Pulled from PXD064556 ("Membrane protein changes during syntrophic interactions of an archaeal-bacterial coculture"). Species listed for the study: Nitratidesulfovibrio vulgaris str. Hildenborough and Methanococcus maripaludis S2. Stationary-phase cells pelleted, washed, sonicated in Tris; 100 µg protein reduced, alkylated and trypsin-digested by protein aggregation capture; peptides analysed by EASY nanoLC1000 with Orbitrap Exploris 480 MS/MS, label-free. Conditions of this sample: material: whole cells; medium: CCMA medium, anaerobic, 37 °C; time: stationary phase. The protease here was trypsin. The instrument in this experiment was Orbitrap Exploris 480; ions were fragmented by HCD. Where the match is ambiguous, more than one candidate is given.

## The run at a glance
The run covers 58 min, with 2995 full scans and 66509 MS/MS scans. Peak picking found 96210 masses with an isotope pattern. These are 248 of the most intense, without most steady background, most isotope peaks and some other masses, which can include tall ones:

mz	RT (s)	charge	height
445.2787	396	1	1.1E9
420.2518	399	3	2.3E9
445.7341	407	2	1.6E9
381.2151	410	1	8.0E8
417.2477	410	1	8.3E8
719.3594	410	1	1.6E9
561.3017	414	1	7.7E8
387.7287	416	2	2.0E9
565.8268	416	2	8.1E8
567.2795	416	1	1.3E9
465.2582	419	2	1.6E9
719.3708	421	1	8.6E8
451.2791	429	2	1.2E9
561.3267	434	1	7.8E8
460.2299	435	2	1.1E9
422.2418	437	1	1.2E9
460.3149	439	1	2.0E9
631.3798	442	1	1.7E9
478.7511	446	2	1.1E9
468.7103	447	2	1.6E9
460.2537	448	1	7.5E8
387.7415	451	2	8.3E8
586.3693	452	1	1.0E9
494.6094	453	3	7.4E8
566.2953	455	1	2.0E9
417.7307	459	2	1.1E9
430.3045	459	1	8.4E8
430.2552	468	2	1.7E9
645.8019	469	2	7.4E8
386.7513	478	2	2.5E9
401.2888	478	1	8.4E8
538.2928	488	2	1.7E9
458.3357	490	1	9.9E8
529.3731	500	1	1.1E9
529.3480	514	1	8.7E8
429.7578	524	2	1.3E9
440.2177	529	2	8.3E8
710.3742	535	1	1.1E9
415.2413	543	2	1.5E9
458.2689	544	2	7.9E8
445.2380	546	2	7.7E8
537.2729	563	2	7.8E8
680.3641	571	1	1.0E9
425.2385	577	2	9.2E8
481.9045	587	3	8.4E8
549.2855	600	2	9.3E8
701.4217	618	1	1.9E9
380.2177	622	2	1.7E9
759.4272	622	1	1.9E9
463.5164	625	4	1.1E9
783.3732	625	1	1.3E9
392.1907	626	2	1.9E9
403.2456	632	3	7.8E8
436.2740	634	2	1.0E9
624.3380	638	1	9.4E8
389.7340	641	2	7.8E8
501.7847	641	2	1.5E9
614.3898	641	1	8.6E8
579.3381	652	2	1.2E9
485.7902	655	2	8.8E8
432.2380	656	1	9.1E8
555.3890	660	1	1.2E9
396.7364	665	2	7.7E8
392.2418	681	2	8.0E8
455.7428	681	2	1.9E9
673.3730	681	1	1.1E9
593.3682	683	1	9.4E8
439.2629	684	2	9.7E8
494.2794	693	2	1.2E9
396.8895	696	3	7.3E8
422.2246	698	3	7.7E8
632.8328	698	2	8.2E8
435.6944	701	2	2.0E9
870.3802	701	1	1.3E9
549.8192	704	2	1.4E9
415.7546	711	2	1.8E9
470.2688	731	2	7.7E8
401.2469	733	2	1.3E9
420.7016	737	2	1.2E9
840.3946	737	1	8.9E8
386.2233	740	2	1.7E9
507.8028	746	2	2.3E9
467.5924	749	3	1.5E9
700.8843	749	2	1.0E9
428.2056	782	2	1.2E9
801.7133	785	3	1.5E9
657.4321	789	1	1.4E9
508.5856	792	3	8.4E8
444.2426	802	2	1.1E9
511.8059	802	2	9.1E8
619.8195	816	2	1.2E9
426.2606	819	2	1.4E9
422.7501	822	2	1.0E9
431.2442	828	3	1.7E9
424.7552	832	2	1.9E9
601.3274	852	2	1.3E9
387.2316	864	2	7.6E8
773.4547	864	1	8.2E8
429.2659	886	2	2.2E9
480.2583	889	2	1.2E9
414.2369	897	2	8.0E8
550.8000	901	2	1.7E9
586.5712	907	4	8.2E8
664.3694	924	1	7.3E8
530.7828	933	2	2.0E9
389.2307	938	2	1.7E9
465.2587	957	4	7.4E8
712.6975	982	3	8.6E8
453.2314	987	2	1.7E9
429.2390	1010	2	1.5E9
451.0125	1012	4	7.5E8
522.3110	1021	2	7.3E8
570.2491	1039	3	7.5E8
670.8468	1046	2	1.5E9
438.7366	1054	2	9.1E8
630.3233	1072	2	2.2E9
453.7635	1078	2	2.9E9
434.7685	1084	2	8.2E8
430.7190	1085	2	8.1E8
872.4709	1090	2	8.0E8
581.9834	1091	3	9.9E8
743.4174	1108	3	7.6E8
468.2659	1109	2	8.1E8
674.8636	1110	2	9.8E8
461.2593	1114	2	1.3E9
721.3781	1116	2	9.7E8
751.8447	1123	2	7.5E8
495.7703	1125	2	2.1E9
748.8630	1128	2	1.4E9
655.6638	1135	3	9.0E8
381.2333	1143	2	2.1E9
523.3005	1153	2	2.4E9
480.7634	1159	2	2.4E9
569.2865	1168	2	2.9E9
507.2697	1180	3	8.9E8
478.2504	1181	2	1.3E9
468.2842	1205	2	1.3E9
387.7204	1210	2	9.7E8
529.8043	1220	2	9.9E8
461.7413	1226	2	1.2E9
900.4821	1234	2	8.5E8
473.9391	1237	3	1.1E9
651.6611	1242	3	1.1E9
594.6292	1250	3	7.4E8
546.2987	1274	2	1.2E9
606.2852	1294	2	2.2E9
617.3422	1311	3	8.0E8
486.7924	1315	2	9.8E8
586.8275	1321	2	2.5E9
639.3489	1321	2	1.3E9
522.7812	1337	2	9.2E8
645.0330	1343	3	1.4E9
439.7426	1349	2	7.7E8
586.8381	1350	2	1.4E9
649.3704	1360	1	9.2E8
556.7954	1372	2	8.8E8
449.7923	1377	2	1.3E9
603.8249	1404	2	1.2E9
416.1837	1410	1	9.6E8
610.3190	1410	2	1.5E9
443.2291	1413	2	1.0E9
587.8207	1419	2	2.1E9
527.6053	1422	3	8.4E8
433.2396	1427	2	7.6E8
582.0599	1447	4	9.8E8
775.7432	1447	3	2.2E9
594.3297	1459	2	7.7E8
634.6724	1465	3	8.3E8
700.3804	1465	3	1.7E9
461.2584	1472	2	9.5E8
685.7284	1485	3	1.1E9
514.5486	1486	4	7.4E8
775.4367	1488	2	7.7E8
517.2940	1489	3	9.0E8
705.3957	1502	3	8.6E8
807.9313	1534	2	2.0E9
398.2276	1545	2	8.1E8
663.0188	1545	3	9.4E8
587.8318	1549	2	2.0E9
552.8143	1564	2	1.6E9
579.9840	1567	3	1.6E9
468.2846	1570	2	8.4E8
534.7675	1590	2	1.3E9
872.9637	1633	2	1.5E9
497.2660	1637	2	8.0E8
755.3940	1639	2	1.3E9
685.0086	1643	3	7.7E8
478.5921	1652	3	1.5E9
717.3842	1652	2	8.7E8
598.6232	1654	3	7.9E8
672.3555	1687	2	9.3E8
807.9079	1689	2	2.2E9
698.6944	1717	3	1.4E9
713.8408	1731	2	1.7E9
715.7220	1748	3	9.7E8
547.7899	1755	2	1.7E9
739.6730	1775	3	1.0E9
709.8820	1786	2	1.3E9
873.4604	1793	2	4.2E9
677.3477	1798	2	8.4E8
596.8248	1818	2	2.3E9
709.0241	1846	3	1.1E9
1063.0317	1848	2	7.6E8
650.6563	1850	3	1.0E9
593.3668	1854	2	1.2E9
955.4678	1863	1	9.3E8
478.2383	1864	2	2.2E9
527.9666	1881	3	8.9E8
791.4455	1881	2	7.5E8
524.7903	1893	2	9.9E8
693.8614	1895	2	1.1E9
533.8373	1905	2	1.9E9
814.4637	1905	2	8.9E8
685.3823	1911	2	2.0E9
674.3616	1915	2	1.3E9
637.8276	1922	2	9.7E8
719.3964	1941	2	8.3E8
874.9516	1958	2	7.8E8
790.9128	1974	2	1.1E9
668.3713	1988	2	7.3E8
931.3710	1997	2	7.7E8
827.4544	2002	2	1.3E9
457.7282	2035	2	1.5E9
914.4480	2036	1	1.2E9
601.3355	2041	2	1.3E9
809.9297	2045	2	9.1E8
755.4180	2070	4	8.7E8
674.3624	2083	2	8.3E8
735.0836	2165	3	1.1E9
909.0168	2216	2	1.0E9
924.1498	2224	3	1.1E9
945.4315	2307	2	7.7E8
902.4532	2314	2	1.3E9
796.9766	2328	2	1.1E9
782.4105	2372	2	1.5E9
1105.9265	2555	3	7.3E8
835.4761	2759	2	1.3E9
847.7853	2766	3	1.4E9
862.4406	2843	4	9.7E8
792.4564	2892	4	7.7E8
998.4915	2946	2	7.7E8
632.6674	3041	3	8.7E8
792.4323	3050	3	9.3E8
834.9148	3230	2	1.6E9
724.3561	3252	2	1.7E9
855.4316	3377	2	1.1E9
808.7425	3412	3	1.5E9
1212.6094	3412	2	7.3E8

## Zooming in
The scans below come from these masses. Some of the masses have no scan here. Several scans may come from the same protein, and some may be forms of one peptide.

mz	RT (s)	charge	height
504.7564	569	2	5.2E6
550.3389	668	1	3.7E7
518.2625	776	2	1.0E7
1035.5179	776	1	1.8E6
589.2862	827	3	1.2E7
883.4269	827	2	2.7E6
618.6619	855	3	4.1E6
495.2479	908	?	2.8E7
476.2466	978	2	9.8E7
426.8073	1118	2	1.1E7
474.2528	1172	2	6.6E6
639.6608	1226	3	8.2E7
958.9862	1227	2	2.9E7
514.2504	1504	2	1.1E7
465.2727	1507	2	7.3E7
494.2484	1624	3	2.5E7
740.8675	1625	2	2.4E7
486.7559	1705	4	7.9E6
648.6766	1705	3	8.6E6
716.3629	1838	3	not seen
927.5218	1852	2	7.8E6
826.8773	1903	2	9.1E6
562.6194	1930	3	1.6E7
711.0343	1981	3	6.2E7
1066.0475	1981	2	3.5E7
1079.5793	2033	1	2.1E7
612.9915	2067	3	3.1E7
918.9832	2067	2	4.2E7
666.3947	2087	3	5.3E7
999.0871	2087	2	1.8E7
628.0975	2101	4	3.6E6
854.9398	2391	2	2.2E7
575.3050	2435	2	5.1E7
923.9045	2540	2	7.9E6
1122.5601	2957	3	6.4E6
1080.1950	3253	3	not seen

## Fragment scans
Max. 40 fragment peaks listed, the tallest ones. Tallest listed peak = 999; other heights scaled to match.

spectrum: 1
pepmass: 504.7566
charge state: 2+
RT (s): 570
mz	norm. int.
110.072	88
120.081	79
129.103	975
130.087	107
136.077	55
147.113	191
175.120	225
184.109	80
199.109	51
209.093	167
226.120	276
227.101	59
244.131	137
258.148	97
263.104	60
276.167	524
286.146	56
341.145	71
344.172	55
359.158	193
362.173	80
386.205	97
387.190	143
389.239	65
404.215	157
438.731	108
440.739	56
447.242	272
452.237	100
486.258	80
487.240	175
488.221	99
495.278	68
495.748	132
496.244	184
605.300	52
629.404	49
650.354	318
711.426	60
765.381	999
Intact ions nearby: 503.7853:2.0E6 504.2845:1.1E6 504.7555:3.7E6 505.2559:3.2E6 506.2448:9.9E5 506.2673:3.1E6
Possible sequences: {"DKDFVQEK": 0.99}
Annotation:
| m/z | ion |
|---|---|
| 765.381 | y6 |
| 129.103 | y1-H2O |
| 650.354 | y5 |
| 226.120 | b2-H2O |
| 447.242 | y7(2+) |
| 359.158 | b3 |
| 147.113 | y1 |
| 496.244 | p-NH3(2+) |
| 404.215 | y3 |
| 387.190 | y3-NH3 |
| 244.131 | b2 |
| 495.748 | p-H2O(2+) |
| 438.731 | y7-NH3(2+) |
| 130.087 | y1-NH3 |
| 386.205 | y3-H2O |
| 258.148 | y2-H2O |
| 362.173 | int. DFV |
| 486.258 | y4-NH3 |
| 120.081 | immonium F |
| 341.145 | b3-H2O |
| 263.104 | int. DF |
| 227.101 | b2-NH3 |
| 605.300 | b5 |

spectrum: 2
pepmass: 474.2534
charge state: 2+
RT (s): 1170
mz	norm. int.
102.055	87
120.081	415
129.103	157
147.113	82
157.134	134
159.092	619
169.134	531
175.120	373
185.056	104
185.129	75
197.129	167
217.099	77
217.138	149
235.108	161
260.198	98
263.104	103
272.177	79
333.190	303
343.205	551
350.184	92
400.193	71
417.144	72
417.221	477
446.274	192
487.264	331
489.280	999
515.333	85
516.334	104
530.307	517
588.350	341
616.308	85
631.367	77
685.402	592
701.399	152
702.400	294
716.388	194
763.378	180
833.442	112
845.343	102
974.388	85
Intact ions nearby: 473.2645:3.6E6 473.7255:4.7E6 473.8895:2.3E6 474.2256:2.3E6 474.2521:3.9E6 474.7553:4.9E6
Possible sequences: {"FDPVGVASR": 0.99}
Annotation:
| m/z | ion |
|---|---|
| 489.280 | y5 |
| 685.402 | y7 |
| 343.205 | y7(2+) |
| 169.134 | int. PV-CO |
| 120.081 | immonium F |
| 175.120 | y1 |
| 588.350 | y6 |
| 333.190 | y3 |
| 197.129 | int. PV |
| 235.108 | a2 |
| 263.104 | b2 |
Apparently also in the isolation window: DDWIQNR (2+, m/z 473.73): b3 417.144, y3 417.221, y4 530.307, y5 716.388

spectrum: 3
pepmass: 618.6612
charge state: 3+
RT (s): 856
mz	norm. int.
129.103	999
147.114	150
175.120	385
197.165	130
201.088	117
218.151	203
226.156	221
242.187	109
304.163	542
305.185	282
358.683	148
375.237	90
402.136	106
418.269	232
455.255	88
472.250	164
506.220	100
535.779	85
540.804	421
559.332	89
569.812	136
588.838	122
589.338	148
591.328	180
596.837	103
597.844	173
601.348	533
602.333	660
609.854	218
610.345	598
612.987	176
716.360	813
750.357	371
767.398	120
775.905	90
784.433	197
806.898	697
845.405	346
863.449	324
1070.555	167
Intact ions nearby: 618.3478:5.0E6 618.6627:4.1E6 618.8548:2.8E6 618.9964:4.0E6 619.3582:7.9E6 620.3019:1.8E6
Possible sequences: {"KLIGEENPKEPLSDER": 0.99}
Annotation:
| m/z | ion |
|---|---|
| 716.360 | y6 |
| 806.898 | y14(2+) |
| 304.163 | y2 |
| 175.120 | y1 |
| 750.357 | y13(2+) |
| 845.405 | y7 |
| 863.449 | y15(2+) |
| 226.156 | int. PK |
| 612.987 | p-NH3(3+) |
| 1070.555 | y9 |
| 358.683 | y6(2+) |
| 569.812 | b10(2+) |
| 767.398 | b7-NH3 |
| 242.187 | b2 |
| 506.220 | y4 |
| 775.905 | b14(2+) |
| 535.779 | y9(2+) |

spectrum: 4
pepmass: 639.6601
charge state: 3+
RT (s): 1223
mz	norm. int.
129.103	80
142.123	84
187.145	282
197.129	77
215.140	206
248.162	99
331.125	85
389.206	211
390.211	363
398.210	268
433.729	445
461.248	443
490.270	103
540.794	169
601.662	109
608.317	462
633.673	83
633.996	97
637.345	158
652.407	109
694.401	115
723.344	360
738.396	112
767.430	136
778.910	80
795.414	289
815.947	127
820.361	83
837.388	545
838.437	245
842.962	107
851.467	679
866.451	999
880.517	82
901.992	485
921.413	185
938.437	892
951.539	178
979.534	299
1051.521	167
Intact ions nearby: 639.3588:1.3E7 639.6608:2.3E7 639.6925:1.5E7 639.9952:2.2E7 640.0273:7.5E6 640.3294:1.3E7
Possible sequences: {"AGRPPSATGAITNDFAGASR": 0.99}
Annotation:
| m/z | ion |
|---|---|
| 866.451 | b10 |
| 938.437 | y9 |
| 837.388 | y8 |
| 608.317 | y6 |
| 433.729 | b10(2+) |
| 461.248 | y5 |
| 390.211 | y4 |
| 723.344 | y7 |
| 979.534 | b11 |
| 795.414 | b9 |
| 187.145 | int. IT-CO |
| 398.210 | b9(2+) |
| 389.206 | b9-H2O(2+) |
| 215.140 | int. IT |
| 921.413 | y9-NH3 |
| 951.539 | a11 |
| 540.794 | b12(2+) |
| 1051.521 | y10 |
| 637.345 | b7 |
| 738.396 | b8 |
| 490.270 | b11(2+) |
| 331.125 | int. TND |
| 820.361 | y8-NH3 |
| 197.129 | int. IT-H2O |

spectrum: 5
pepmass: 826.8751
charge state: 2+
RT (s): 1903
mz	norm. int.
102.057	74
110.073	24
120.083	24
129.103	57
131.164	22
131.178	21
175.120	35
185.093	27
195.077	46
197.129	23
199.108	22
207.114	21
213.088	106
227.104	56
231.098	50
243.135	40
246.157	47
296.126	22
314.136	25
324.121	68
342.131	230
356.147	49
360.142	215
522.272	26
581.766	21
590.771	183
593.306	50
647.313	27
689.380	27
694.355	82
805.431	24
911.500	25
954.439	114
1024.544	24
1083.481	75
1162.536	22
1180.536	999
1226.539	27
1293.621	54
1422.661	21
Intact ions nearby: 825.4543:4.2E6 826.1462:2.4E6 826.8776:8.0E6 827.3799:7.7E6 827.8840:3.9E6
Possible sequences: {"ETELPEEMTAFEAR": 0.90}
Annotation:
| m/z | ion |
|---|---|
| 1180.536 | y10 |
| 342.131 | b3-H2O |
| 360.142 | b3 |
| 590.771 | y10(2+) |
| 954.439 | y8 |
| 213.088 | b2-H2O |
| 694.355 | y6 |
| 1083.481 | y9 |
| 102.057 | immonium E |
| 227.104 | int. PE |
| 1293.621 | y11 |
| 231.098 | b2 |
| 593.306 | y5 |
| 356.147 | int. PEE |
| 246.157 | y2 |
| 243.135 | int. EL |
| 175.120 | y1 |
| 647.313 | y11(2+) |
| 522.272 | y4 |
| 120.083 | immonium F |
| 199.108 | int. PE-CO |
| 1422.661 | y12 |
| 581.766 | y10-H2O(2+) |

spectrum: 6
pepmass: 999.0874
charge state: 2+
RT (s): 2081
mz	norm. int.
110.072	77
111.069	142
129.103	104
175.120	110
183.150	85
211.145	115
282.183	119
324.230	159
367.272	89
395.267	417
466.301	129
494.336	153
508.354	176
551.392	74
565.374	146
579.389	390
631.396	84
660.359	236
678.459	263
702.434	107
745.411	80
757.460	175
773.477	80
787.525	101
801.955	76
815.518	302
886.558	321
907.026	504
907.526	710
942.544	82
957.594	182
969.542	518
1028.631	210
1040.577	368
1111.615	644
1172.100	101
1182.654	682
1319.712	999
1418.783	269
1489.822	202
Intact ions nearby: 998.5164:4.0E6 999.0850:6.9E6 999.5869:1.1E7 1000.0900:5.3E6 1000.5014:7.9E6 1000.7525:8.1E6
Possible sequences: {"IAPLLAVHAAAPDVLVEAAR": 0.99}
Annotation:
| m/z | ion |
|---|---|
| 1319.712 | y13 |
| 907.526 | y18(2+) isotope |
| 1182.654 | y12 |
| 1111.615 | y11 |
| 969.542 | y9 |
| 907.026 | y18(2+) |
| 395.267 | b4 |
| 579.389 | b6 |
| 1040.577 | y10 |
| 886.558 | b9 |
| 815.518 | b8 |
| 1418.783 | y14 |
| 678.459 | b7 |
| 660.359 | y13(2+) |
| 1028.631 | b11 |
| 1489.822 | y15 |
| 957.594 | b10 |
| 508.354 | b5 |
| 757.460 | y7 |
| 324.230 | int. PLL |
| 494.336 | int. PLLAV |
| 282.183 | b3 |
| 211.145 | int. PL |
| 175.120 | y1 |
| 787.525 | a8 |
| 367.272 | a4 |
| 183.150 | int. PL-CO |
| 631.396 | int. PLLAVH |
| 942.544 | y19(2+) |
| 745.411 | y15(2+) |
| 110.072 | immonium H |
| 801.955 | y16(2+) |
| 551.392 | a6 |

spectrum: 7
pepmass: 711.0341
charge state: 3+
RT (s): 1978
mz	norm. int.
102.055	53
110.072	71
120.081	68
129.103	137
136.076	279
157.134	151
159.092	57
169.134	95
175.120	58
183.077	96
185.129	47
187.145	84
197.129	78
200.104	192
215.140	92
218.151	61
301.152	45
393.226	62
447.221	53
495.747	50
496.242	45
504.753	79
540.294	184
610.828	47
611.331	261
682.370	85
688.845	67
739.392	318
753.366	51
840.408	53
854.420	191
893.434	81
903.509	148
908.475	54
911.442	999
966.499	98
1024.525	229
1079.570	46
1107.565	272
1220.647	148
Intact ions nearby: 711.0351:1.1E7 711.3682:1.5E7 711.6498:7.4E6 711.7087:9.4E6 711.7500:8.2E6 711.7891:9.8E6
Possible sequences: {"AQTLMTHGAPVIGDGAAFFAR": 0.99}
Annotation:
| m/z | ion |
|---|---|
| 911.442 | b9 |
| 739.392 | y7 |
| 1107.565 | b11 |
| 611.331 | y5 |
| 1024.525 | y10 |
| 200.104 | b2 |
| 854.420 | y8 |
| 540.294 | y4 |
| 1220.647 | b12 |
| 966.499 | y19(2+) |
| 183.077 | b2-NH3 |
| 169.134 | int. PV-CO |
| 215.140 | int. TL |
| 682.370 | y6 |
| 187.145 | int. TL-CO |
| 893.434 | b9-H2O |
| 504.753 | b10(2+) |
| 197.129 | int. PV |
| 110.072 | immonium H |
| 120.081 | immonium F |
| 393.226 | y3 |
| 175.120 | y1 |
| 447.221 | b9-H2O(2+) |
| 840.408 | b8 |
| 495.747 | b10-H2O(2+) |
| 610.828 | b12(2+) |
| 1079.570 | a11 |
| 301.152 | b3 |
| 496.242 | b10-NH3(2+) |

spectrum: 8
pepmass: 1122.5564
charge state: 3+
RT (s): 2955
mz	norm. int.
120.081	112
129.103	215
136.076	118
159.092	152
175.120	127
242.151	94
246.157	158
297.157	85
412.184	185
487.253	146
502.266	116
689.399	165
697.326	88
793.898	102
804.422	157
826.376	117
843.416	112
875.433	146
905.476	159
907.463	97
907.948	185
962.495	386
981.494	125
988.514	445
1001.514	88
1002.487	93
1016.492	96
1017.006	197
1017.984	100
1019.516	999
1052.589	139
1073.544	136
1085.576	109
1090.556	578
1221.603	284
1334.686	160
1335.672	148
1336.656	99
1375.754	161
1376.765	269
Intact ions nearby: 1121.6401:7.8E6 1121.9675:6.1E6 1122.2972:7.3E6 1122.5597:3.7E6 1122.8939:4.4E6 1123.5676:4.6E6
Possible sequences: {"KAASEPYGALPAQDWVEFALMAGGTDTSAAIAR": 0.90}
Annotation:
| m/z | ion |
|---|---|
| 1019.516 | y11 |
| 1090.556 | y12 |
| 988.514 | b10 |
| 962.495 | y10 |
| 1221.603 | y13 |
| 412.184 | int. PAQD |
| 689.399 | y7 |
| 1334.686 | y14 |
| 905.476 | y9 |
| 246.157 | y2 |
| 804.422 | y8 |
| 159.092 | immonium W |
| 487.253 | b5 |
| 875.433 | b9 |
| 175.120 | y1 |
| 136.076 | immonium Y |
| 502.266 | int. PYGAL |
| 120.081 | immonium F |
| 1085.576 | b11 |
| 1016.492 | b19(2+) |
| 242.151 | int. GAL |
| 1002.487 | y11-NH3 |
| 1001.514 | y11-H2O |
| 297.157 | int. PAQ |

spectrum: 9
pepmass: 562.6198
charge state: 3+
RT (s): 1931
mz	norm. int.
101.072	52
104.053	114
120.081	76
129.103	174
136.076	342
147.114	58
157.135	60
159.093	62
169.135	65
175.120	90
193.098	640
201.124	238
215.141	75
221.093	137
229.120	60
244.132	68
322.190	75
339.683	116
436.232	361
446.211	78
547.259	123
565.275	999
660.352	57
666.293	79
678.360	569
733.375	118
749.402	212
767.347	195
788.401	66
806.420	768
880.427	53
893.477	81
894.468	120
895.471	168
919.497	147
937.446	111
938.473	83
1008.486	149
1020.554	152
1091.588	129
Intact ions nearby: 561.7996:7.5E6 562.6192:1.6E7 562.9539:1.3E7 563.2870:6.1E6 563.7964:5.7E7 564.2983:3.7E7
Possible sequences: {"GYMDKATLGALENFR": 0.99}
Annotation:
| m/z | ion |
|---|---|
| 565.275 | y4 |
| 806.420 | y7 |
| 193.098 | a2 |
| 678.360 | y5 |
| 436.232 | y3 |
| 136.076 | immonium Y |
| 749.402 | y6 |
| 767.347 | b7 |
| 1020.554 | y9 |
| 1008.486 | b10 |
| 919.497 | y8 |
| 221.093 | b2 |
| 1091.588 | y10 |
| 547.259 | y4-H2O |
| 733.375 | y13(2+) |
| 339.683 | y5(2+) |
| 104.053 | immonium M |
| 937.446 | b9 |
| 175.120 | y1 |
| 666.293 | b6 |
| 446.211 | int. MDKA |
| 120.081 | immonium F |
| 215.141 | int. TL |
| 322.190 | y2 |
| 244.132 | int. DK |
| 788.401 | y7-H2O |
| 660.352 | y5-H2O |
| 880.427 | b8 |

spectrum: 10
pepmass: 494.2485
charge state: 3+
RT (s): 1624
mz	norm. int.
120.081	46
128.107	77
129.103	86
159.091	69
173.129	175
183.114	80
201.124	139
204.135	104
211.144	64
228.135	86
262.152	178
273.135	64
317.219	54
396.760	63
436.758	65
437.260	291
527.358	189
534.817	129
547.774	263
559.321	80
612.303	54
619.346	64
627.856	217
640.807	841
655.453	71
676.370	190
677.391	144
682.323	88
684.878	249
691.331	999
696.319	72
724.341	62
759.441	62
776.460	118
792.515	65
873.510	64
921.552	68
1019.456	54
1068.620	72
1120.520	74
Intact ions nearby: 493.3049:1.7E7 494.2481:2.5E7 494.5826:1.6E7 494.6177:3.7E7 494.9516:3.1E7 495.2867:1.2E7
Possible sequences: {"VTGEVRDWFESR": 0.99}
Annotation:
| m/z | ion |
|---|---|
| 691.331 | y11(2+) |
| 640.807 | y10(2+) |
| 547.774 | y8(2+) |
| 262.152 | y2 |
| 173.129 | a2 |
| 201.124 | b2 |
| 682.323 | y11-H2O(2+) |
| 183.114 | b2-H2O |
| 159.091 | immonium W |
| 724.341 | y5 |
| 120.081 | immonium F |
Apparently also in the isolation window: LNWFEHKPLLGK (3+, m/z 494.62): y2 204.135, b2 228.135, y3 317.219, y5 527.358, y6 655.453, y7 792.515, y8 921.552, y9 1068.620

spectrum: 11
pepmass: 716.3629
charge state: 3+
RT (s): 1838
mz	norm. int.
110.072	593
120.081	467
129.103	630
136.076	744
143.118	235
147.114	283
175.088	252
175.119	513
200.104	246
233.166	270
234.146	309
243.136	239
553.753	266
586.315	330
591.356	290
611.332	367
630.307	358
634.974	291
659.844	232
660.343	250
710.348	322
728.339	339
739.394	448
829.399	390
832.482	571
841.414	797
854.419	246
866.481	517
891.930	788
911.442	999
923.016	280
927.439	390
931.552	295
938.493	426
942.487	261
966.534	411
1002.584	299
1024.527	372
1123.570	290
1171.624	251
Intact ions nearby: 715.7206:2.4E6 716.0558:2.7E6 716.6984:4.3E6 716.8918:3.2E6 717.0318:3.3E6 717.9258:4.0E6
Against scan 7, this peptide measures about 15.99 Da heavier. Shared peaks include that scan's b2, y1, y5, y7, y8 and y10. Moved by the same mass: scan 7's b9 to 927.439, b11 to 1123.570.
Possible sequences: {"AQTLM[Oxidation]THGAPVIGDGAAFFAR": 0.90}
Annotation:
| m/z | ion |
|---|---|
| 911.442 | y9 |
| 110.072 | immonium H |
| 175.119 | y1 |
| 120.081 | immonium F |
| 739.394 | y7 |
| 927.439 | b9 |
| 1024.527 | y10 |
| 611.332 | y5 |
| 1123.570 | b11 |
| 200.104 | b2 |
| 854.419 | y8 |

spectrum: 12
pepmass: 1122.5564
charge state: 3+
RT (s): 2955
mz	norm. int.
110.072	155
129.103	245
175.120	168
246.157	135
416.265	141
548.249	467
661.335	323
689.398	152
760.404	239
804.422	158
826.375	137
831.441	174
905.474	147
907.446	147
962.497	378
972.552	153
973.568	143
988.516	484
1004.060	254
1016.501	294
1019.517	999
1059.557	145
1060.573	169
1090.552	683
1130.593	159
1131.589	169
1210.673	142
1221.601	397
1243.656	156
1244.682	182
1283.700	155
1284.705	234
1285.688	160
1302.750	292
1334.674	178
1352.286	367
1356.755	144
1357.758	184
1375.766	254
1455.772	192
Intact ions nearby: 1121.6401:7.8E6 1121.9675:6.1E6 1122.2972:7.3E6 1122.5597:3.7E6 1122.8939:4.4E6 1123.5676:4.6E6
The same precursor as scan 8 and at about the same time. Recurring here: that scan's y7, y8, y9, y10, y11, y12, y13 and y14.
Possible sequences: {"KAASEPYGALPAQDWVEFALMAGGTDTSAAIAR": 0.90}
Annotation:
| m/z | ion |
|---|---|
| 1019.517 | y11 |
| 1090.552 | y12 |
| 988.516 | b10 |
| 1221.601 | y13 |
| 962.497 | y10 |
| 1016.501 | b19(2+) |
| 1334.674 | y14 |
| 175.120 | y1 |
| 804.422 | y8 |
| 689.398 | y7 |
| 907.446 | b17(2+) |
| 905.474 | y9 |
| 246.157 | y2 |

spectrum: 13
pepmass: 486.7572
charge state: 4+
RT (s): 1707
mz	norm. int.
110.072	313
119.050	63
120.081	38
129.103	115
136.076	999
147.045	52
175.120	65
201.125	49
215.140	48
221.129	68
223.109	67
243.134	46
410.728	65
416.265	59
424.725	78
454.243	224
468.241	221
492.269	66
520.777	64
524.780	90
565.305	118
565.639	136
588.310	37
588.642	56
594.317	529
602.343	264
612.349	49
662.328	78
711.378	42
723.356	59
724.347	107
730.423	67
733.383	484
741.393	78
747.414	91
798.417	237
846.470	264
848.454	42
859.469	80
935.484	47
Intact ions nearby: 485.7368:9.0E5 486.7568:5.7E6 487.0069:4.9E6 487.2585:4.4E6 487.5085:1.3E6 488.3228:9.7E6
Possible sequences: {"YSARPSLEGHLMWQLR": 0.99}
Annotation:
| m/z | ion |
|---|---|
| 136.076 | immonium Y |
| 594.317 | y15(3+) |
| 733.383 | y5 |
| 110.072 | immonium H |
| 602.343 | y4 |
| 846.470 | y6 |
| 565.639 | y14(3+) isotope |
| 565.305 | y14(3+) |
| 662.328 | b6 |
| 223.109 | a2 |
| 492.269 | y7(2+) |
| 175.120 | y1 |
| 520.777 | y8(2+) |
| 416.265 | y3 |
| 201.125 | int. SL |
| 215.140 | int. LE-CO |
| 243.134 | int. LE |

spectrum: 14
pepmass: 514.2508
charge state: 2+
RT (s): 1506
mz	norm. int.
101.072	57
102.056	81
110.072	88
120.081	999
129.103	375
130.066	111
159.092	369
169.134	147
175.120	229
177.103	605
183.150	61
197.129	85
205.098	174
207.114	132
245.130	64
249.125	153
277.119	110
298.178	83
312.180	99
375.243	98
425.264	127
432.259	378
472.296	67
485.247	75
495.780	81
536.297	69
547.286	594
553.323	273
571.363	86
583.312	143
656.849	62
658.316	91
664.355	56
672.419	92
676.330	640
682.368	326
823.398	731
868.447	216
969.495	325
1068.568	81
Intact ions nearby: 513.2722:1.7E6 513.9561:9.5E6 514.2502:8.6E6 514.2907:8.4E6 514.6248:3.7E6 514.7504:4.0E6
Possible sequences: {"GFFEDGVTR": 0.99}
Annotation:
| m/z | ion |
|---|---|
| 120.081 | immonium F |
| 823.398 | y7 |
| 676.330 | y6 |
| 177.103 | a2 |
| 547.286 | y5 |
| 432.259 | y4 |
| 175.120 | y1 |
| 205.098 | b2 |
| 249.125 | int. FE-CO |
| 277.119 | int. FE |
| 658.316 | y6-H2O |
| 102.056 | immonium E |

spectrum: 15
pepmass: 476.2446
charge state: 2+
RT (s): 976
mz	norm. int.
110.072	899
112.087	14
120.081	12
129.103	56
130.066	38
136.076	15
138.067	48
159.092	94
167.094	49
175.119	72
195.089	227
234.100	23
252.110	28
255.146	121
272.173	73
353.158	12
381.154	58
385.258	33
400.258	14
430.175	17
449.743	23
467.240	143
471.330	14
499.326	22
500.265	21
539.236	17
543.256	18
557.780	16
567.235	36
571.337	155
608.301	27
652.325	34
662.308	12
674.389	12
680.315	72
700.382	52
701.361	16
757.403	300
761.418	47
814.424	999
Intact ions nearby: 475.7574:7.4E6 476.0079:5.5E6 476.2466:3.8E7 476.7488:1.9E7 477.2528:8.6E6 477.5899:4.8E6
Possible sequences: {"HGGEWLPR": 0.99}
Annotation:
| m/z | ion |
|---|---|
| 814.424 | y7 |
| 110.072 | immonium H |
| 757.403 | y6 |
| 195.089 | b2 |
| 571.337 | y4 |
| 467.240 | p-H2O(2+) |
| 255.146 | y2-NH3 |
| 159.092 | immonium W |
| 272.173 | y2 |
| 680.315 | b6 |
| 175.119 | y1 |
| 381.154 | b4 |
| 700.382 | y5 |
| 167.094 | a2 |
| 567.235 | b5 |
| 652.325 | a6 |
| 385.258 | y3 |
| 252.110 | b3 |
| 234.100 | b3-H2O |
| 430.175 | int. GGEW |
| 539.236 | a5 |
| 112.087 | immonium R-NH3 |
| 353.158 | a4 |
| 662.308 | b6-H2O |
Apparently also in the isolation window: KLTGVWTDTHSEELKR (4+, m/z 475.76): b4 400.258, b5 499.326, y5 674.389, y6 761.418

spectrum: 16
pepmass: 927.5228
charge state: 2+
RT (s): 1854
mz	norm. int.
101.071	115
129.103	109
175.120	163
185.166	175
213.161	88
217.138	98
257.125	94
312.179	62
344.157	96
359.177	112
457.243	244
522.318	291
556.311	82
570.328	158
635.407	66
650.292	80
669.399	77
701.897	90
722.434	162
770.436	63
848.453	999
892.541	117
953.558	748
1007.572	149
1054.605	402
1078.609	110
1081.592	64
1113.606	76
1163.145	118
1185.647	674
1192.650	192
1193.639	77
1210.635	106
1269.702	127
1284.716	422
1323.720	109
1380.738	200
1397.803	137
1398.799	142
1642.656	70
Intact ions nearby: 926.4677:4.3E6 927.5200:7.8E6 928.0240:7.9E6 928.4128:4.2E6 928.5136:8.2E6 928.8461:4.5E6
Possible sequences: {"LSQQLVMTPQLQQAIR": 0.90}
Annotation:
| m/z | ion |
|---|---|
| 953.558 | y8 |
| 1185.647 | y10 |
| 1284.716 | y11 |
| 1054.605 | y9 |
| 457.243 | b4 |
| 185.166 | int. LV-CO |
| 175.120 | y1 |
| 570.328 | b5 |
| 1398.799 | y12 isotope |
| 1397.803 | y12 |
| 101.071 | immonium Q |
| 344.157 | int. SQQ |
| 257.125 | int. QQ |
| 213.161 | int. LV |
| 669.399 | b6 |

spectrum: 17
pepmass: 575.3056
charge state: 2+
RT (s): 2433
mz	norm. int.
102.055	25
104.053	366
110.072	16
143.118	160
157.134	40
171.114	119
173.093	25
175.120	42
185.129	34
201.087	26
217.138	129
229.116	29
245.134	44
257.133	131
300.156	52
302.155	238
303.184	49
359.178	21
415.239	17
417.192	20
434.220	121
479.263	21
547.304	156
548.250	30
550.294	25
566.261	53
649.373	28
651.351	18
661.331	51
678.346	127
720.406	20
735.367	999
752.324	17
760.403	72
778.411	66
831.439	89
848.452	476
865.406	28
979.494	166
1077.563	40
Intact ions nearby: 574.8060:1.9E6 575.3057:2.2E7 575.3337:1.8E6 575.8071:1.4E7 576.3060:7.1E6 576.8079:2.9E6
Possible sequences: {"GLMLGMLMGAR": 0.99}
Annotation:
| m/z | ion |
|---|---|
| 735.367 | y7 |
| 848.452 | y8 |
| 104.053 | immonium M |
| 302.155 | b3 |
| 979.494 | y9 |
| 143.118 | a2 |
| 547.304 | y5 |
| 217.138 | int. LM-CO |
| 678.346 | y6 |
| 434.220 | y4 |
| 171.114 | b2 |
| 245.134 | int. LM |
| 175.120 | y1 |
| 417.192 | y4-NH3 |
| 415.239 | b4 |

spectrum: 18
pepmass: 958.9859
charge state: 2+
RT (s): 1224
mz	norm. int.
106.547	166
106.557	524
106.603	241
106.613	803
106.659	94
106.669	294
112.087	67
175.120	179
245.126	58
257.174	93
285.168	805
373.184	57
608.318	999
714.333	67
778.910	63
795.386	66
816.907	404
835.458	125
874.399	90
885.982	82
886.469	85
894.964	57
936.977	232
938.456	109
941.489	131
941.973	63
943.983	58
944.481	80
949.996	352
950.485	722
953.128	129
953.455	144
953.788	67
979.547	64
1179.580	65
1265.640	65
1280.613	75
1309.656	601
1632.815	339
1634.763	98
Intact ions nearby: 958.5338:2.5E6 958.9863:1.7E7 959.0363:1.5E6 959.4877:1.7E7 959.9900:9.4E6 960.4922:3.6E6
Possible sequences: {"AGRPPSATGAITNDFAGASR": 0.90}
Annotation:
| m/z | ion |
|---|---|
| 608.318 | y6 |
| 285.168 | b3 |
| 1309.656 | b14 |
| 816.907 | y17(2+) |
| 1632.815 | y17 |
| 175.120 | y1 |
| 257.174 | a3 |
| 112.087 | immonium R-NH3 |
| 1179.580 | y12 |
| 245.126 | y2-NH3 |
| 373.184 | y4-NH3 |
| 894.964 | y18(2+) |

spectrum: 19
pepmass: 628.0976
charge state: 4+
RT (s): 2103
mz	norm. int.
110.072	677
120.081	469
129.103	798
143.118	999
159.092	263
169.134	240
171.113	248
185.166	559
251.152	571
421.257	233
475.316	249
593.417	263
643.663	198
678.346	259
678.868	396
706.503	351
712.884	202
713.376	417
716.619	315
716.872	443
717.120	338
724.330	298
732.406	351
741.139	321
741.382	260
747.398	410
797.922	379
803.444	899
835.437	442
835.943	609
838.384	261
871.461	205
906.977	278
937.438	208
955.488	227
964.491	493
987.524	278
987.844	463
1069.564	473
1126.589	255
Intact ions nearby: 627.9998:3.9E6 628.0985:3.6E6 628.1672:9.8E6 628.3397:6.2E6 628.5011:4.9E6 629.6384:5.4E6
Possible sequences: {"LRPLILKDIADDISMHESTVSR": 0.90}
Annotation:
| m/z | ion |
|---|---|
| 110.072 | immonium H |
| 747.398 | y20(3+) |
| 706.503 | b6 |
| 724.330 | y13(2+) |
| 593.417 | b5 |
| 838.384 | y15(2+) |
| 678.346 | y6 |
| 475.316 | b8(2+) |

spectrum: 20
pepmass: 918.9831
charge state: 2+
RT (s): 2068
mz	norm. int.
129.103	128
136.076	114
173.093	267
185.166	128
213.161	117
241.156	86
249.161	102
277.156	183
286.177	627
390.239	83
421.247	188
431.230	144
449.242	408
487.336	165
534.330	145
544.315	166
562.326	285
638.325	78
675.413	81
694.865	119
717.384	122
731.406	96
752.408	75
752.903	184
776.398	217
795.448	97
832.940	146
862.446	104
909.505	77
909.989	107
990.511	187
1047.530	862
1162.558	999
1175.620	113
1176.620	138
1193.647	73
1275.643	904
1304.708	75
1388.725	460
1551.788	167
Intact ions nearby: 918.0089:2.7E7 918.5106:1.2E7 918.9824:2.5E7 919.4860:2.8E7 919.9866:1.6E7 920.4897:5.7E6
Possible sequences: {"TALYLLDGAGMEDALRK": 0.99}
Annotation:
| m/z | ion |
|---|---|
| 1162.558 | y11 |
| 1275.643 | y12 |
| 1047.530 | y10 |
| 286.177 | b3 |
| 1388.725 | y13 |
| 449.242 | b4 |
| 562.326 | b5 |
| 173.093 | b2 |
| 776.398 | y14(2+) |
| 421.247 | a4 |
| 990.511 | y9 |
| 277.156 | int. LY |
| 1551.788 | y14 |
| 544.315 | b5-H2O |
| 487.336 | y4 |
| 832.940 | y15(2+) |
| 534.330 | a5 |
| 431.230 | b4-H2O |
| 129.103 | y1-H2O |
| 694.865 | y13(2+) |
| 136.076 | immonium Y |
| 862.446 | y7 |
| 249.161 | int. LY-CO |
| 731.406 | y6 |
| 390.239 | int. LYL |
| 675.413 | b6 |
| 638.325 | y12(2+) |

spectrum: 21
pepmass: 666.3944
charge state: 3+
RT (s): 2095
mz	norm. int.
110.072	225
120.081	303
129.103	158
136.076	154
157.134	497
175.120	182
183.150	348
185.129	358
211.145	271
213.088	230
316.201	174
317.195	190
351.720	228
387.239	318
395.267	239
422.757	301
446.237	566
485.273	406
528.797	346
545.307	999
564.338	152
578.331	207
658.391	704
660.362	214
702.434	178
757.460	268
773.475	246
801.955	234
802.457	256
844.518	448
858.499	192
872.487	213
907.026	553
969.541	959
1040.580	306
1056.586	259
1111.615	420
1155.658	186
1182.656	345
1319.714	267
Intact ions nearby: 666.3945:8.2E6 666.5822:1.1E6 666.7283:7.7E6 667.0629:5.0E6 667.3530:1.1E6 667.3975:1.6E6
The same neutral mass as scan 6, in a different charge state and at about the same time. Recurring here: scan 6's y9, y10, y11, y12, y13, y13(2+), y16(2+) and y18(2+).
Possible sequences: {"IAPLLAVHAAAPDVLVEAAR": 0.99}
Annotation:
| m/z | ion |
|---|---|
| 545.307 | y5 |
| 969.541 | y9 |
| 658.391 | y6 |
| 446.237 | y4 |
| 907.026 | y18(2+) |
| 157.134 | a2 |
| 1111.615 | y11 |
| 485.273 | y9(2+) |
| 185.129 | b2 |
| 183.150 | int. PL-CO |
| 1182.656 | y12 |
| 1040.580 | y10 |
| 211.145 | int. PL |
| 757.460 | y7 |
| 1319.714 | y13 |
| 802.457 | y16(2+) isotope |
| 395.267 | b4 |
| 801.955 | y16(2+) |
| 213.088 | int. PD |
| 110.072 | immonium H |
| 660.362 | y13(2+) |
| 872.487 | y8 |
| 858.499 | y17(2+) |
| 317.195 | y3 |
| 175.120 | y1 |

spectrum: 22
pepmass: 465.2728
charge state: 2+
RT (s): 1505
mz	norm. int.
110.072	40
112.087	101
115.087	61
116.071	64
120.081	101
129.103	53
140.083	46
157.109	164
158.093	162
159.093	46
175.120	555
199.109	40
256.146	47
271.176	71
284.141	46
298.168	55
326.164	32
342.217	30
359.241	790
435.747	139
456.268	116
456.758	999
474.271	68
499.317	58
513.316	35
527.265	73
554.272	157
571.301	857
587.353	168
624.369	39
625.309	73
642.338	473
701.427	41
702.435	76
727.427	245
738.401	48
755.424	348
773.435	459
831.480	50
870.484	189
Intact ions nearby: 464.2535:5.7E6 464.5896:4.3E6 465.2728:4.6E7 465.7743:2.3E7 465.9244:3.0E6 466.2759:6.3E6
Possible sequences: {"RWLDALR": 0.99}
Annotation:
| m/z | ion |
|---|---|
| 456.758 | p-NH3(2+) |
| 571.301 | b4 |
| 359.241 | y3 |
| 175.120 | y1 |
| 642.338 | b5 |
| 773.435 | y6 |
| 755.424 | b6 |
| 727.427 | a6 |
| 587.353 | y5 |
| 157.109 | y1-H2O |
| 158.093 | y1-NH3 |
| 554.272 | b4-NH3 |
| 112.087 | immonium R-NH3 |
| 625.309 | b5-NH3 |
| 271.176 | y2-NH3 |
| 474.271 | y4 |
| 738.401 | b6-NH3 |
| 159.093 | immonium W |
| 326.164 | b2-NH3 |
| 342.217 | y3-NH3 |

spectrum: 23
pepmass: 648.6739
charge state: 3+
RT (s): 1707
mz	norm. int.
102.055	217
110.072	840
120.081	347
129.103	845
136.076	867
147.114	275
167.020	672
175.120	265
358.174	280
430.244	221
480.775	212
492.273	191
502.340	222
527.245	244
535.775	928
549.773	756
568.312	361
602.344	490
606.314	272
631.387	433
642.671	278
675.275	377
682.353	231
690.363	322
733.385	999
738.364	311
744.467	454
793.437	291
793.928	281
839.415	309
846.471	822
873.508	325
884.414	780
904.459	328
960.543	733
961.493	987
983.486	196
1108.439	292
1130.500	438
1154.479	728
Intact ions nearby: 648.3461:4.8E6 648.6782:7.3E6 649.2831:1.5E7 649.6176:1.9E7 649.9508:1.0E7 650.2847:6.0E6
Same neutral mass as scan 13, at another charge and at about the same time. The peaks in common include that scan's y1, y4, y5, y6 and y7(2+).
Possible sequences: {"YSARPSLEGHLMWQLR": 0.90}
Annotation:
| m/z | ion |
|---|---|
| 733.385 | y5 |
| 136.076 | immonium Y |
| 110.072 | immonium H |
| 846.471 | y6 |
| 549.773 | b10(2+) |
| 602.344 | y4 |
| 904.459 | b8 |
| 642.671 | p-H2O(3+) |
| 606.314 | b11(2+) |
| 175.120 | y1 |
| 102.055 | immonium E |
| 492.273 | y7(2+) |
Apparently also in the isolation window: KNDPLNSDVSEIENKLK (3+, m/z 648.34): y1 147.114, b3 358.174, y4 502.340, b5 568.312, b6 682.353, y6 744.467, y7 873.508, b8 884.414, y8 960.543, b9 983.486

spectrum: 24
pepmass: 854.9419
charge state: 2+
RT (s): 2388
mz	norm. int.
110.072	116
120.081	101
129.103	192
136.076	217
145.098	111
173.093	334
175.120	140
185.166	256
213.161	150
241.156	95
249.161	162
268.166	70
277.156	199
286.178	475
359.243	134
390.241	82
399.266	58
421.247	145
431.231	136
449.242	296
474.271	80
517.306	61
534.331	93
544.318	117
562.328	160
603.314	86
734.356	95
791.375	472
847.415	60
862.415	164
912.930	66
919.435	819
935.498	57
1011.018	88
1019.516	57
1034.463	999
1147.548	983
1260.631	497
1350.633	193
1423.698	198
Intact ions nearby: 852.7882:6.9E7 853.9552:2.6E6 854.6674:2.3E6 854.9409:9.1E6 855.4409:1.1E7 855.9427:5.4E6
Relative to scan 20, this peptide measures about 128.08 Da lighter. Shared peaks include that scan's b2, b3, b4 and b5. Shifted by that mass: that scan's y6 to 603.314 (y5 here), y7 to 734.356 (y6 here), y9 to 862.415 (y8 here), y10 to 919.435 (y9 here), y11 to 1034.463 (y10 here).
Possible sequences: {"TALYLLDGAGMEDALR": 0.99}
Annotation:
| m/z | ion |
|---|---|
| 1034.463 | y10 |
| 1147.548 | y11 |
| 919.435 | y9 |
| 1260.631 | y12 |
| 286.178 | b3 |
| 791.375 | y7 |
| 173.093 | b2 |
| 449.242 | b4 |
| 136.076 | immonium Y |
| 277.156 | int. LY |
| 1423.698 | y13 |
| 1350.633 | b13 |
| 862.415 | y8 |
| 249.161 | int. LY-CO |
| 562.328 | b5 |
| 421.247 | a4 |
| 175.120 | y1 |
| 431.231 | b4-H2O |
| 359.243 | y3 |
| 544.318 | b5-H2O |
| 145.098 | a2 |
| 734.356 | y6 |
| 534.331 | a5 |
| 603.314 | y5 |
| 390.241 | int. LYL |
| 474.271 | y4 |
| 268.166 | b3-H2O |

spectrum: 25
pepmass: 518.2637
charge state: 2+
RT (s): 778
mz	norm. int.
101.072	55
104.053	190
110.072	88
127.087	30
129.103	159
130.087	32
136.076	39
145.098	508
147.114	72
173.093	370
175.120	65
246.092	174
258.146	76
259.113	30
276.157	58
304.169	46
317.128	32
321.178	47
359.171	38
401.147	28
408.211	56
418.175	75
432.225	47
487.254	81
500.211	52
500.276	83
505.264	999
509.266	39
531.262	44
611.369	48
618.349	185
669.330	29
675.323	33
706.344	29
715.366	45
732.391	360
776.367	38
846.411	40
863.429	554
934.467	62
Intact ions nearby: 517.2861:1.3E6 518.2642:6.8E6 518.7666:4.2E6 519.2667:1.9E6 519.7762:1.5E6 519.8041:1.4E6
Possible sequences: {"TAMNIPSSSK": 0.99}
Annotation:
| m/z | ion |
|---|---|
| 505.264 | y5 |
| 863.429 | y8 |
| 145.098 | a2 |
| 173.093 | b2 |
| 732.391 | y7 |
| 104.053 | immonium M |
| 618.349 | y6 |
| 246.092 | int. MN |
| 129.103 | y1-H2O |
| 487.254 | y5-H2O |
| 418.175 | b4 |
| 147.114 | y1 |
| 934.467 | y9 |
| 408.211 | y4 |
| 321.178 | y3 |
| 715.366 | y7-NH3 |
| 531.262 | b5 |
| 846.411 | y8-NH3 |
| 130.087 | y1-NH3 |
| 317.128 | int. AMN |
| 401.147 | b4-NH3 |

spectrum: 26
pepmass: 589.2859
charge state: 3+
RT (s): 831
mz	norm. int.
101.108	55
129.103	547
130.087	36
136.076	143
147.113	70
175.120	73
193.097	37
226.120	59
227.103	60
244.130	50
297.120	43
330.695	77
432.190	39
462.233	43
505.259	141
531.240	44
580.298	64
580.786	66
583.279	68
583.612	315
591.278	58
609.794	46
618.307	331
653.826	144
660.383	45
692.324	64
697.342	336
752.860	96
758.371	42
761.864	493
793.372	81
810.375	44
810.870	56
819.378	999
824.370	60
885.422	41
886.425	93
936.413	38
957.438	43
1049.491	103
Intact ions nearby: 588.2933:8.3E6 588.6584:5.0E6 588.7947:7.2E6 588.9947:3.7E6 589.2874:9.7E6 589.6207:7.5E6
Possible sequences: {"KDESAPEAYDRELSR": 0.99}
Annotation:
| m/z | ion |
|---|---|
| 819.378 | y14(2+) |
| 761.864 | y13(2+) |
| 697.342 | y12(2+) |
| 618.307 | y10(2+) |
| 583.612 | p-NH3(3+) |
| 653.826 | y11(2+) |
| 136.076 | immonium Y |
| 505.259 | y8(2+) |
| 752.860 | b13(2+) |
| 330.695 | y5(2+) |
| 175.120 | y1 |
| 583.279 | p-H2O(3+) |
| 227.103 | b2-NH3 |
| 226.120 | b2-H2O |
| 810.870 | y14-NH3(2+) |
| 101.108 | a1 |
| 244.130 | b2 |
| 609.794 | y10-NH3(2+) |
| 660.383 | y5 |
| 531.240 | b5 |
Apparently also in the isolation window: IKKVEPLYTTEDATR (3+, m/z 588.66): y4 462.233, y5 591.278, y6 692.324, y7 793.372

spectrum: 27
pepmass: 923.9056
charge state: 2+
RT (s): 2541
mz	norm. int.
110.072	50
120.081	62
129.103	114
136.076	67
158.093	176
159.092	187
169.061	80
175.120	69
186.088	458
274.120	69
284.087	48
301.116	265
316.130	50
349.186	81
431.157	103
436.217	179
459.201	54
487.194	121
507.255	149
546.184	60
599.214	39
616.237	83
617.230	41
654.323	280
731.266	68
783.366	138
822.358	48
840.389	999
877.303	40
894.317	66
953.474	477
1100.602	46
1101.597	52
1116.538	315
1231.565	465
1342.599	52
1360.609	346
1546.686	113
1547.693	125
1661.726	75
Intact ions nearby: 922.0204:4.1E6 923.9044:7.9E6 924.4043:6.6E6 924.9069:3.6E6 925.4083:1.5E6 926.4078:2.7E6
Possible sequences: {"NADWEDYLGEFASSSR": 0.99}
Annotation:
| m/z | ion |
|---|---|
| 840.389 | y8 |
| 953.474 | y9 |
| 1231.565 | y11 |
| 186.088 | b2 |
| 1360.609 | y12 |
| 1116.538 | y10 |
| 654.323 | y6 |
| 301.116 | b3 |
| 159.092 | immonium W |
| 436.217 | y4 |
| 158.093 | a2 |
| 507.255 | y5 |
| 783.366 | y7 |
| 1547.693 | y13 isotope |
| 487.194 | b4 |
| 1546.686 | y13 |
| 431.157 | int. DWE |
| 616.237 | b5 |
| 349.186 | y3 |
| 169.061 | b2-NH3 |
| 1661.726 | y14 |
| 175.120 | y1 |
| 731.266 | b6 |
| 136.076 | immonium Y |
| 120.081 | immonium F |
| 546.184 | int. DWED |
| 459.201 | a4 |
| 1342.599 | y12-H2O |
| 316.130 | int. WE |
| 284.087 | b3-NH3 |
| 822.358 | y14-H2O(2+) |
| 877.303 | b7-NH3 |
| 599.214 | b5-NH3 |

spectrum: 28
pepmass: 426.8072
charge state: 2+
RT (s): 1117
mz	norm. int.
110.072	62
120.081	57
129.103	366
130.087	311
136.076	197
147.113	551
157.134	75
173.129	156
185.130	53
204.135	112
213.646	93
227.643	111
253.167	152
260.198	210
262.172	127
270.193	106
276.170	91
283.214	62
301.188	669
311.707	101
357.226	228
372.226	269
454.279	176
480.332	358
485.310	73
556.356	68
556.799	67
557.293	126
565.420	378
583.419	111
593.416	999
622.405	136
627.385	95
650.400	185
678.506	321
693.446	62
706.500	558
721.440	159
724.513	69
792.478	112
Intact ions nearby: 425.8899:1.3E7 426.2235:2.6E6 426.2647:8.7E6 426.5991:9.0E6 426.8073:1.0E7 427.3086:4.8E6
Possible sequences: {"LRPLILK": 0.65}
Annotation:
| m/z | ion |
|---|---|
| 593.416 | b5 |
| 706.500 | b6 |
| 147.113 | y1 |
| 565.420 | a5 |
| 129.103 | y1-H2O |
| 480.332 | b4 |
| 678.506 | a6 |
| 130.087 | y1-NH3 |
| 260.198 | y2 |
| 253.167 | b2-NH3 |
| 583.419 | y5 |
| 270.193 | b2 |
Apparently also in the isolation window: SLRPPVAAIAPGK (3+, m/z 426.26): y2 204.135, y3 301.188, b3 357.226, y4 372.226, b4 454.279, y5 485.310, y7 627.385, b6 650.400, b7 721.440, b8 792.478

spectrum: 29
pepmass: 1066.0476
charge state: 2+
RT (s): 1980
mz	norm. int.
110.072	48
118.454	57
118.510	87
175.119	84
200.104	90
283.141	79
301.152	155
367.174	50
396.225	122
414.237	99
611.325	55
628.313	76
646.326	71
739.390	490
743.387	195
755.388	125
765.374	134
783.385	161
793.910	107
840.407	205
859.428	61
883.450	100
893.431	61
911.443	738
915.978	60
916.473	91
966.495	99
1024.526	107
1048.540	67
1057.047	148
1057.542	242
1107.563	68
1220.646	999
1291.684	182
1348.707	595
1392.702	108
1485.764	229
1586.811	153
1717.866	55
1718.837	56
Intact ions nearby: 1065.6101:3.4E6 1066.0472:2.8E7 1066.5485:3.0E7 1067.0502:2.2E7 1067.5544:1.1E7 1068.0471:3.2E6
The same neutral mass as scan 7, at another charge and at about the same time. Recurring here: scan 7's b8, b9, b11, b12, y1, y7, y10 and y19(2+).
Possible sequences: {"AQTLMTHGAPVIGDGAAFFAR": 0.99}
Annotation:
| m/z | ion |
|---|---|
| 1220.646 | b12 |
| 911.443 | b9 |
| 1348.707 | y14 |
| 739.390 | y7 |
| 1057.542 | p-H2O(2+) isotope |
| 1485.764 | y15 |
| 840.407 | b8 |
| 743.387 | y15(2+) |
| 1291.684 | y13 |
| 783.385 | b7 |
| 301.152 | b3 |
| 1586.811 | y16 |
| 1057.047 | p-H2O(2+) |
| 765.374 | b7-H2O |
| 755.388 | a7 |
| 396.225 | b4-H2O |
| 1392.702 | b14 |
| 793.910 | y16(2+) |
| 1024.526 | y10 |
| 883.450 | a9 |
| 966.495 | y19(2+) |
| 414.237 | b4 |
| 916.473 | y18(2+) isotope |
| 200.104 | b2 |
| 175.119 | y1 |
| 283.141 | b3-H2O |
| 628.313 | b6-H2O |
| 646.326 | b6 |
| 1107.563 | b11 |
| 859.428 | y17(2+) |
| 893.431 | b9-H2O |
| 915.978 | y18(2+) |
| 1717.866 | y17 |
| 367.174 | int. THGA |
| 110.072 | immonium H |

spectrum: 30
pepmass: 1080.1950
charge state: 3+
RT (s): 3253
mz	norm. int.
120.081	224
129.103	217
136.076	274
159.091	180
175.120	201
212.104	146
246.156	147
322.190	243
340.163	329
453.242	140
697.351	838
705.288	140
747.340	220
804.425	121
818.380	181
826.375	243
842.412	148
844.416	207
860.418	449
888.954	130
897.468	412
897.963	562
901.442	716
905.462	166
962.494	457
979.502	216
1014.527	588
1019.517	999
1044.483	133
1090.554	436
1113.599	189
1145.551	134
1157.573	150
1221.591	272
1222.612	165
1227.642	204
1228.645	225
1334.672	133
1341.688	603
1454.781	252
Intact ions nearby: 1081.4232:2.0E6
Possible sequences: {"AASEPYGALPAQDWVEFALMAGGTDTSAAIAR picked at isotope +1": 0.85}
Annotation:
| m/z | ion |
|---|---|
| 1019.517 | y11 |
| 962.494 | y10 |
| 860.418 | b9 |
| 1090.554 | y12 |
| 136.076 | immonium Y |
| 1221.591 | y13 |
| 120.081 | immonium F |
| 747.340 | b8 |
| 175.120 | y1 |
| 159.091 | immonium W |
| 905.462 | y9 |
| 842.412 | b9-H2O |
| 246.156 | y2 |
| 212.104 | b3-H2O |
| 453.242 | y9(2+) |
| 1334.672 | y14 |
| 804.425 | y8 |

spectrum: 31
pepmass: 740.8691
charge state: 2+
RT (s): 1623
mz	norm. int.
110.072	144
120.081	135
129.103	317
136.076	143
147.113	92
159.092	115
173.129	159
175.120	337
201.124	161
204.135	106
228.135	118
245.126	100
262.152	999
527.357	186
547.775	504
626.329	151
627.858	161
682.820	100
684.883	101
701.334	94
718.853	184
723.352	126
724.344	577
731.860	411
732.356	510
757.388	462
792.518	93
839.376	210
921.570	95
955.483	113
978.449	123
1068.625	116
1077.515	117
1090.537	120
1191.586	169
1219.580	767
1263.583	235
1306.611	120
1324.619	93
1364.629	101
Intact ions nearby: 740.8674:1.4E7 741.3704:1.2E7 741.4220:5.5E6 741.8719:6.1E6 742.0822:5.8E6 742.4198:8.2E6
Same neutral mass as scan 10, in a different charge state and at about the same time. The peaks in common include that scan's b2, y2, y5 and y8(2+).
Possible sequences: {"VTGEVRDWFESR": 0.99}
Annotation:
| m/z | ion |
|---|---|
| 262.152 | y2 |
| 1219.580 | b10 |
| 724.344 | y5 |
| 732.356 | p-NH3(2+) |
| 547.775 | y8(2+) |
| 757.388 | b7 |
| 731.860 | p-H2O(2+) |
| 175.120 | y1 |
| 1263.583 | y10-NH3 |
| 839.376 | y6 |
| 1191.586 | a10 |
| 201.124 | b2 |
| 173.129 | a2 |
| 120.081 | immonium F |
| 978.449 | y7-NH3 |
| 1306.611 | b11 |
| 1090.537 | b9 |
| 1077.515 | y8-NH3 |
| 159.092 | immonium W |
| 1364.629 | y11-NH3 |
| 245.126 | y2-NH3 |
| 682.820 | y11-NH3(2+) |
Apparently also in the isolation window: LNWFEHKPLLGK (2+, m/z 741.42): y1 147.113, y2 204.135, b2 228.135, y5 527.357, y7 792.518, b7 955.483, y9 1068.625

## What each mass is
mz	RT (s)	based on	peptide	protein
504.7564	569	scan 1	DKDFVQEK	rpoN
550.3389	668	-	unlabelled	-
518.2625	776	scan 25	TAMNIPSSSK	rpoN
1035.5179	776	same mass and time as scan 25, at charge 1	TAMNIPSSSK	rpoN
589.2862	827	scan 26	KDESAPEAYDRELSR	rpoN
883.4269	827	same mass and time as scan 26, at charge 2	KDESAPEAYDRELSR	rpoN
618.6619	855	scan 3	KLIGEENPKEPLSDER	rpoN
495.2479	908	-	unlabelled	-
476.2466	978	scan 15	HGGEWLPR	ADP-ribosylglycohydrolase family protein (Q725Z2)
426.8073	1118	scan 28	LRPLILK (uncertain)	rpoN, if the peptide is right
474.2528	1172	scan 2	FDPVGVASR	rpoN
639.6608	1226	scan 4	AGRPPSATGAITNDFAGASR	ADP-ribosylglycohydrolase family protein (Q725Z2)
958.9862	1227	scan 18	AGRPPSATGAITNDFAGASR	ADP-ribosylglycohydrolase family protein (Q725Z2)
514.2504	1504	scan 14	GFFEDGVTR	rpoN
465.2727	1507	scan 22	RWLDALR	ADP-ribosylglycohydrolase family protein (Q725Z2)
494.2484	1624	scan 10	VTGEVRDWFESR	ADP-ribosylglycohydrolase family protein (Q725Z2)
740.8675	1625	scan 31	VTGEVRDWFESR	ADP-ribosylglycohydrolase family protein (Q725Z2)
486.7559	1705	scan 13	YSARPSLEGHLMWQLR	rpoN
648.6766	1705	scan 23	YSARPSLEGHLMWQLR	rpoN
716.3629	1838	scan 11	AQTLM[Oxidation]THGAPVIGDGAAFFAR	ADP-ribosylglycohydrolase family protein (Q725Z2)
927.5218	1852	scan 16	LSQQLVMTPQLQQAIR	rpoN
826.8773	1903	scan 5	ETELPEEMTAFEAR	rpoN
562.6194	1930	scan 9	GYMDKATLGALENFR	ADP-ribosylglycohydrolase family protein (Q725Z2)
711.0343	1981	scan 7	AQTLMTHGAPVIGDGAAFFAR	ADP-ribosylglycohydrolase family protein (Q725Z2)
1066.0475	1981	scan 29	AQTLMTHGAPVIGDGAAFFAR	ADP-ribosylglycohydrolase family protein (Q725Z2)
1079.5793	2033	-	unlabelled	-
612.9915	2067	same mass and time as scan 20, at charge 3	TALYLLDGAGMEDALRK	ADP-ribosylglycohydrolase family protein (Q725Z2)
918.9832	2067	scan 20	TALYLLDGAGMEDALRK	ADP-ribosylglycohydrolase family protein (Q725Z2)
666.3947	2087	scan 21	IAPLLAVHAAAPDVLVEAAR	ADP-ribosylglycohydrolase family protein (Q725Z2)
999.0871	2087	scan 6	IAPLLAVHAAAPDVLVEAAR	ADP-ribosylglycohydrolase family protein (Q725Z2)
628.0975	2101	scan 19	LRPLILKDIADDISMHESTVSR	rpoN
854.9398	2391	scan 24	TALYLLDGAGMEDALR	ADP-ribosylglycohydrolase family protein (Q725Z2)
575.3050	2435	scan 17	GLMLGMLMGAR	ADP-ribosylglycohydrolase family protein (Q725Z2)
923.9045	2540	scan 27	NADWEDYLGEFASSSR	rpoN
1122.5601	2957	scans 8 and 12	KAASEPYGALPAQDWVEFALMAGGTDTSAAIAR	ADP-ribosylglycohydrolase family protein (Q725Z2)
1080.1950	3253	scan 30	AASEPYGALPAQDWVEFALMAGGTDTSAAIAR picked at isotope +1	ADP-ribosylglycohydrolase family protein (Q725Z2)

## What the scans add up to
- Scans 1, 2, 3, 5, 13, 14, 16, 19, 23, 25, 26 and 27: 11 peptides of RNA polymerase sigma-54 factor (rpoN, Q72BK7, Nitratidesulfovibrio vulgaris). These scans cover residues 11-26, 68-98, 104-133, 186-194, 313-320, 351-381, 424-439 and 462-471 of its 476 residues. Scan 28 may belong here too.
- Scans 4, 6, 7, 8, 9, 10, 11, 12, 15, 17, 18, 20, 21, 22, 24, 29, 30 and 31: 12 peptides of ADP-ribosylglycohydrolase family protein (DVU_3282, Q725Z2, Nitratidesulfovibrio vulgaris). These scans cover residues 95-219 and 262-299 of its 299 residues.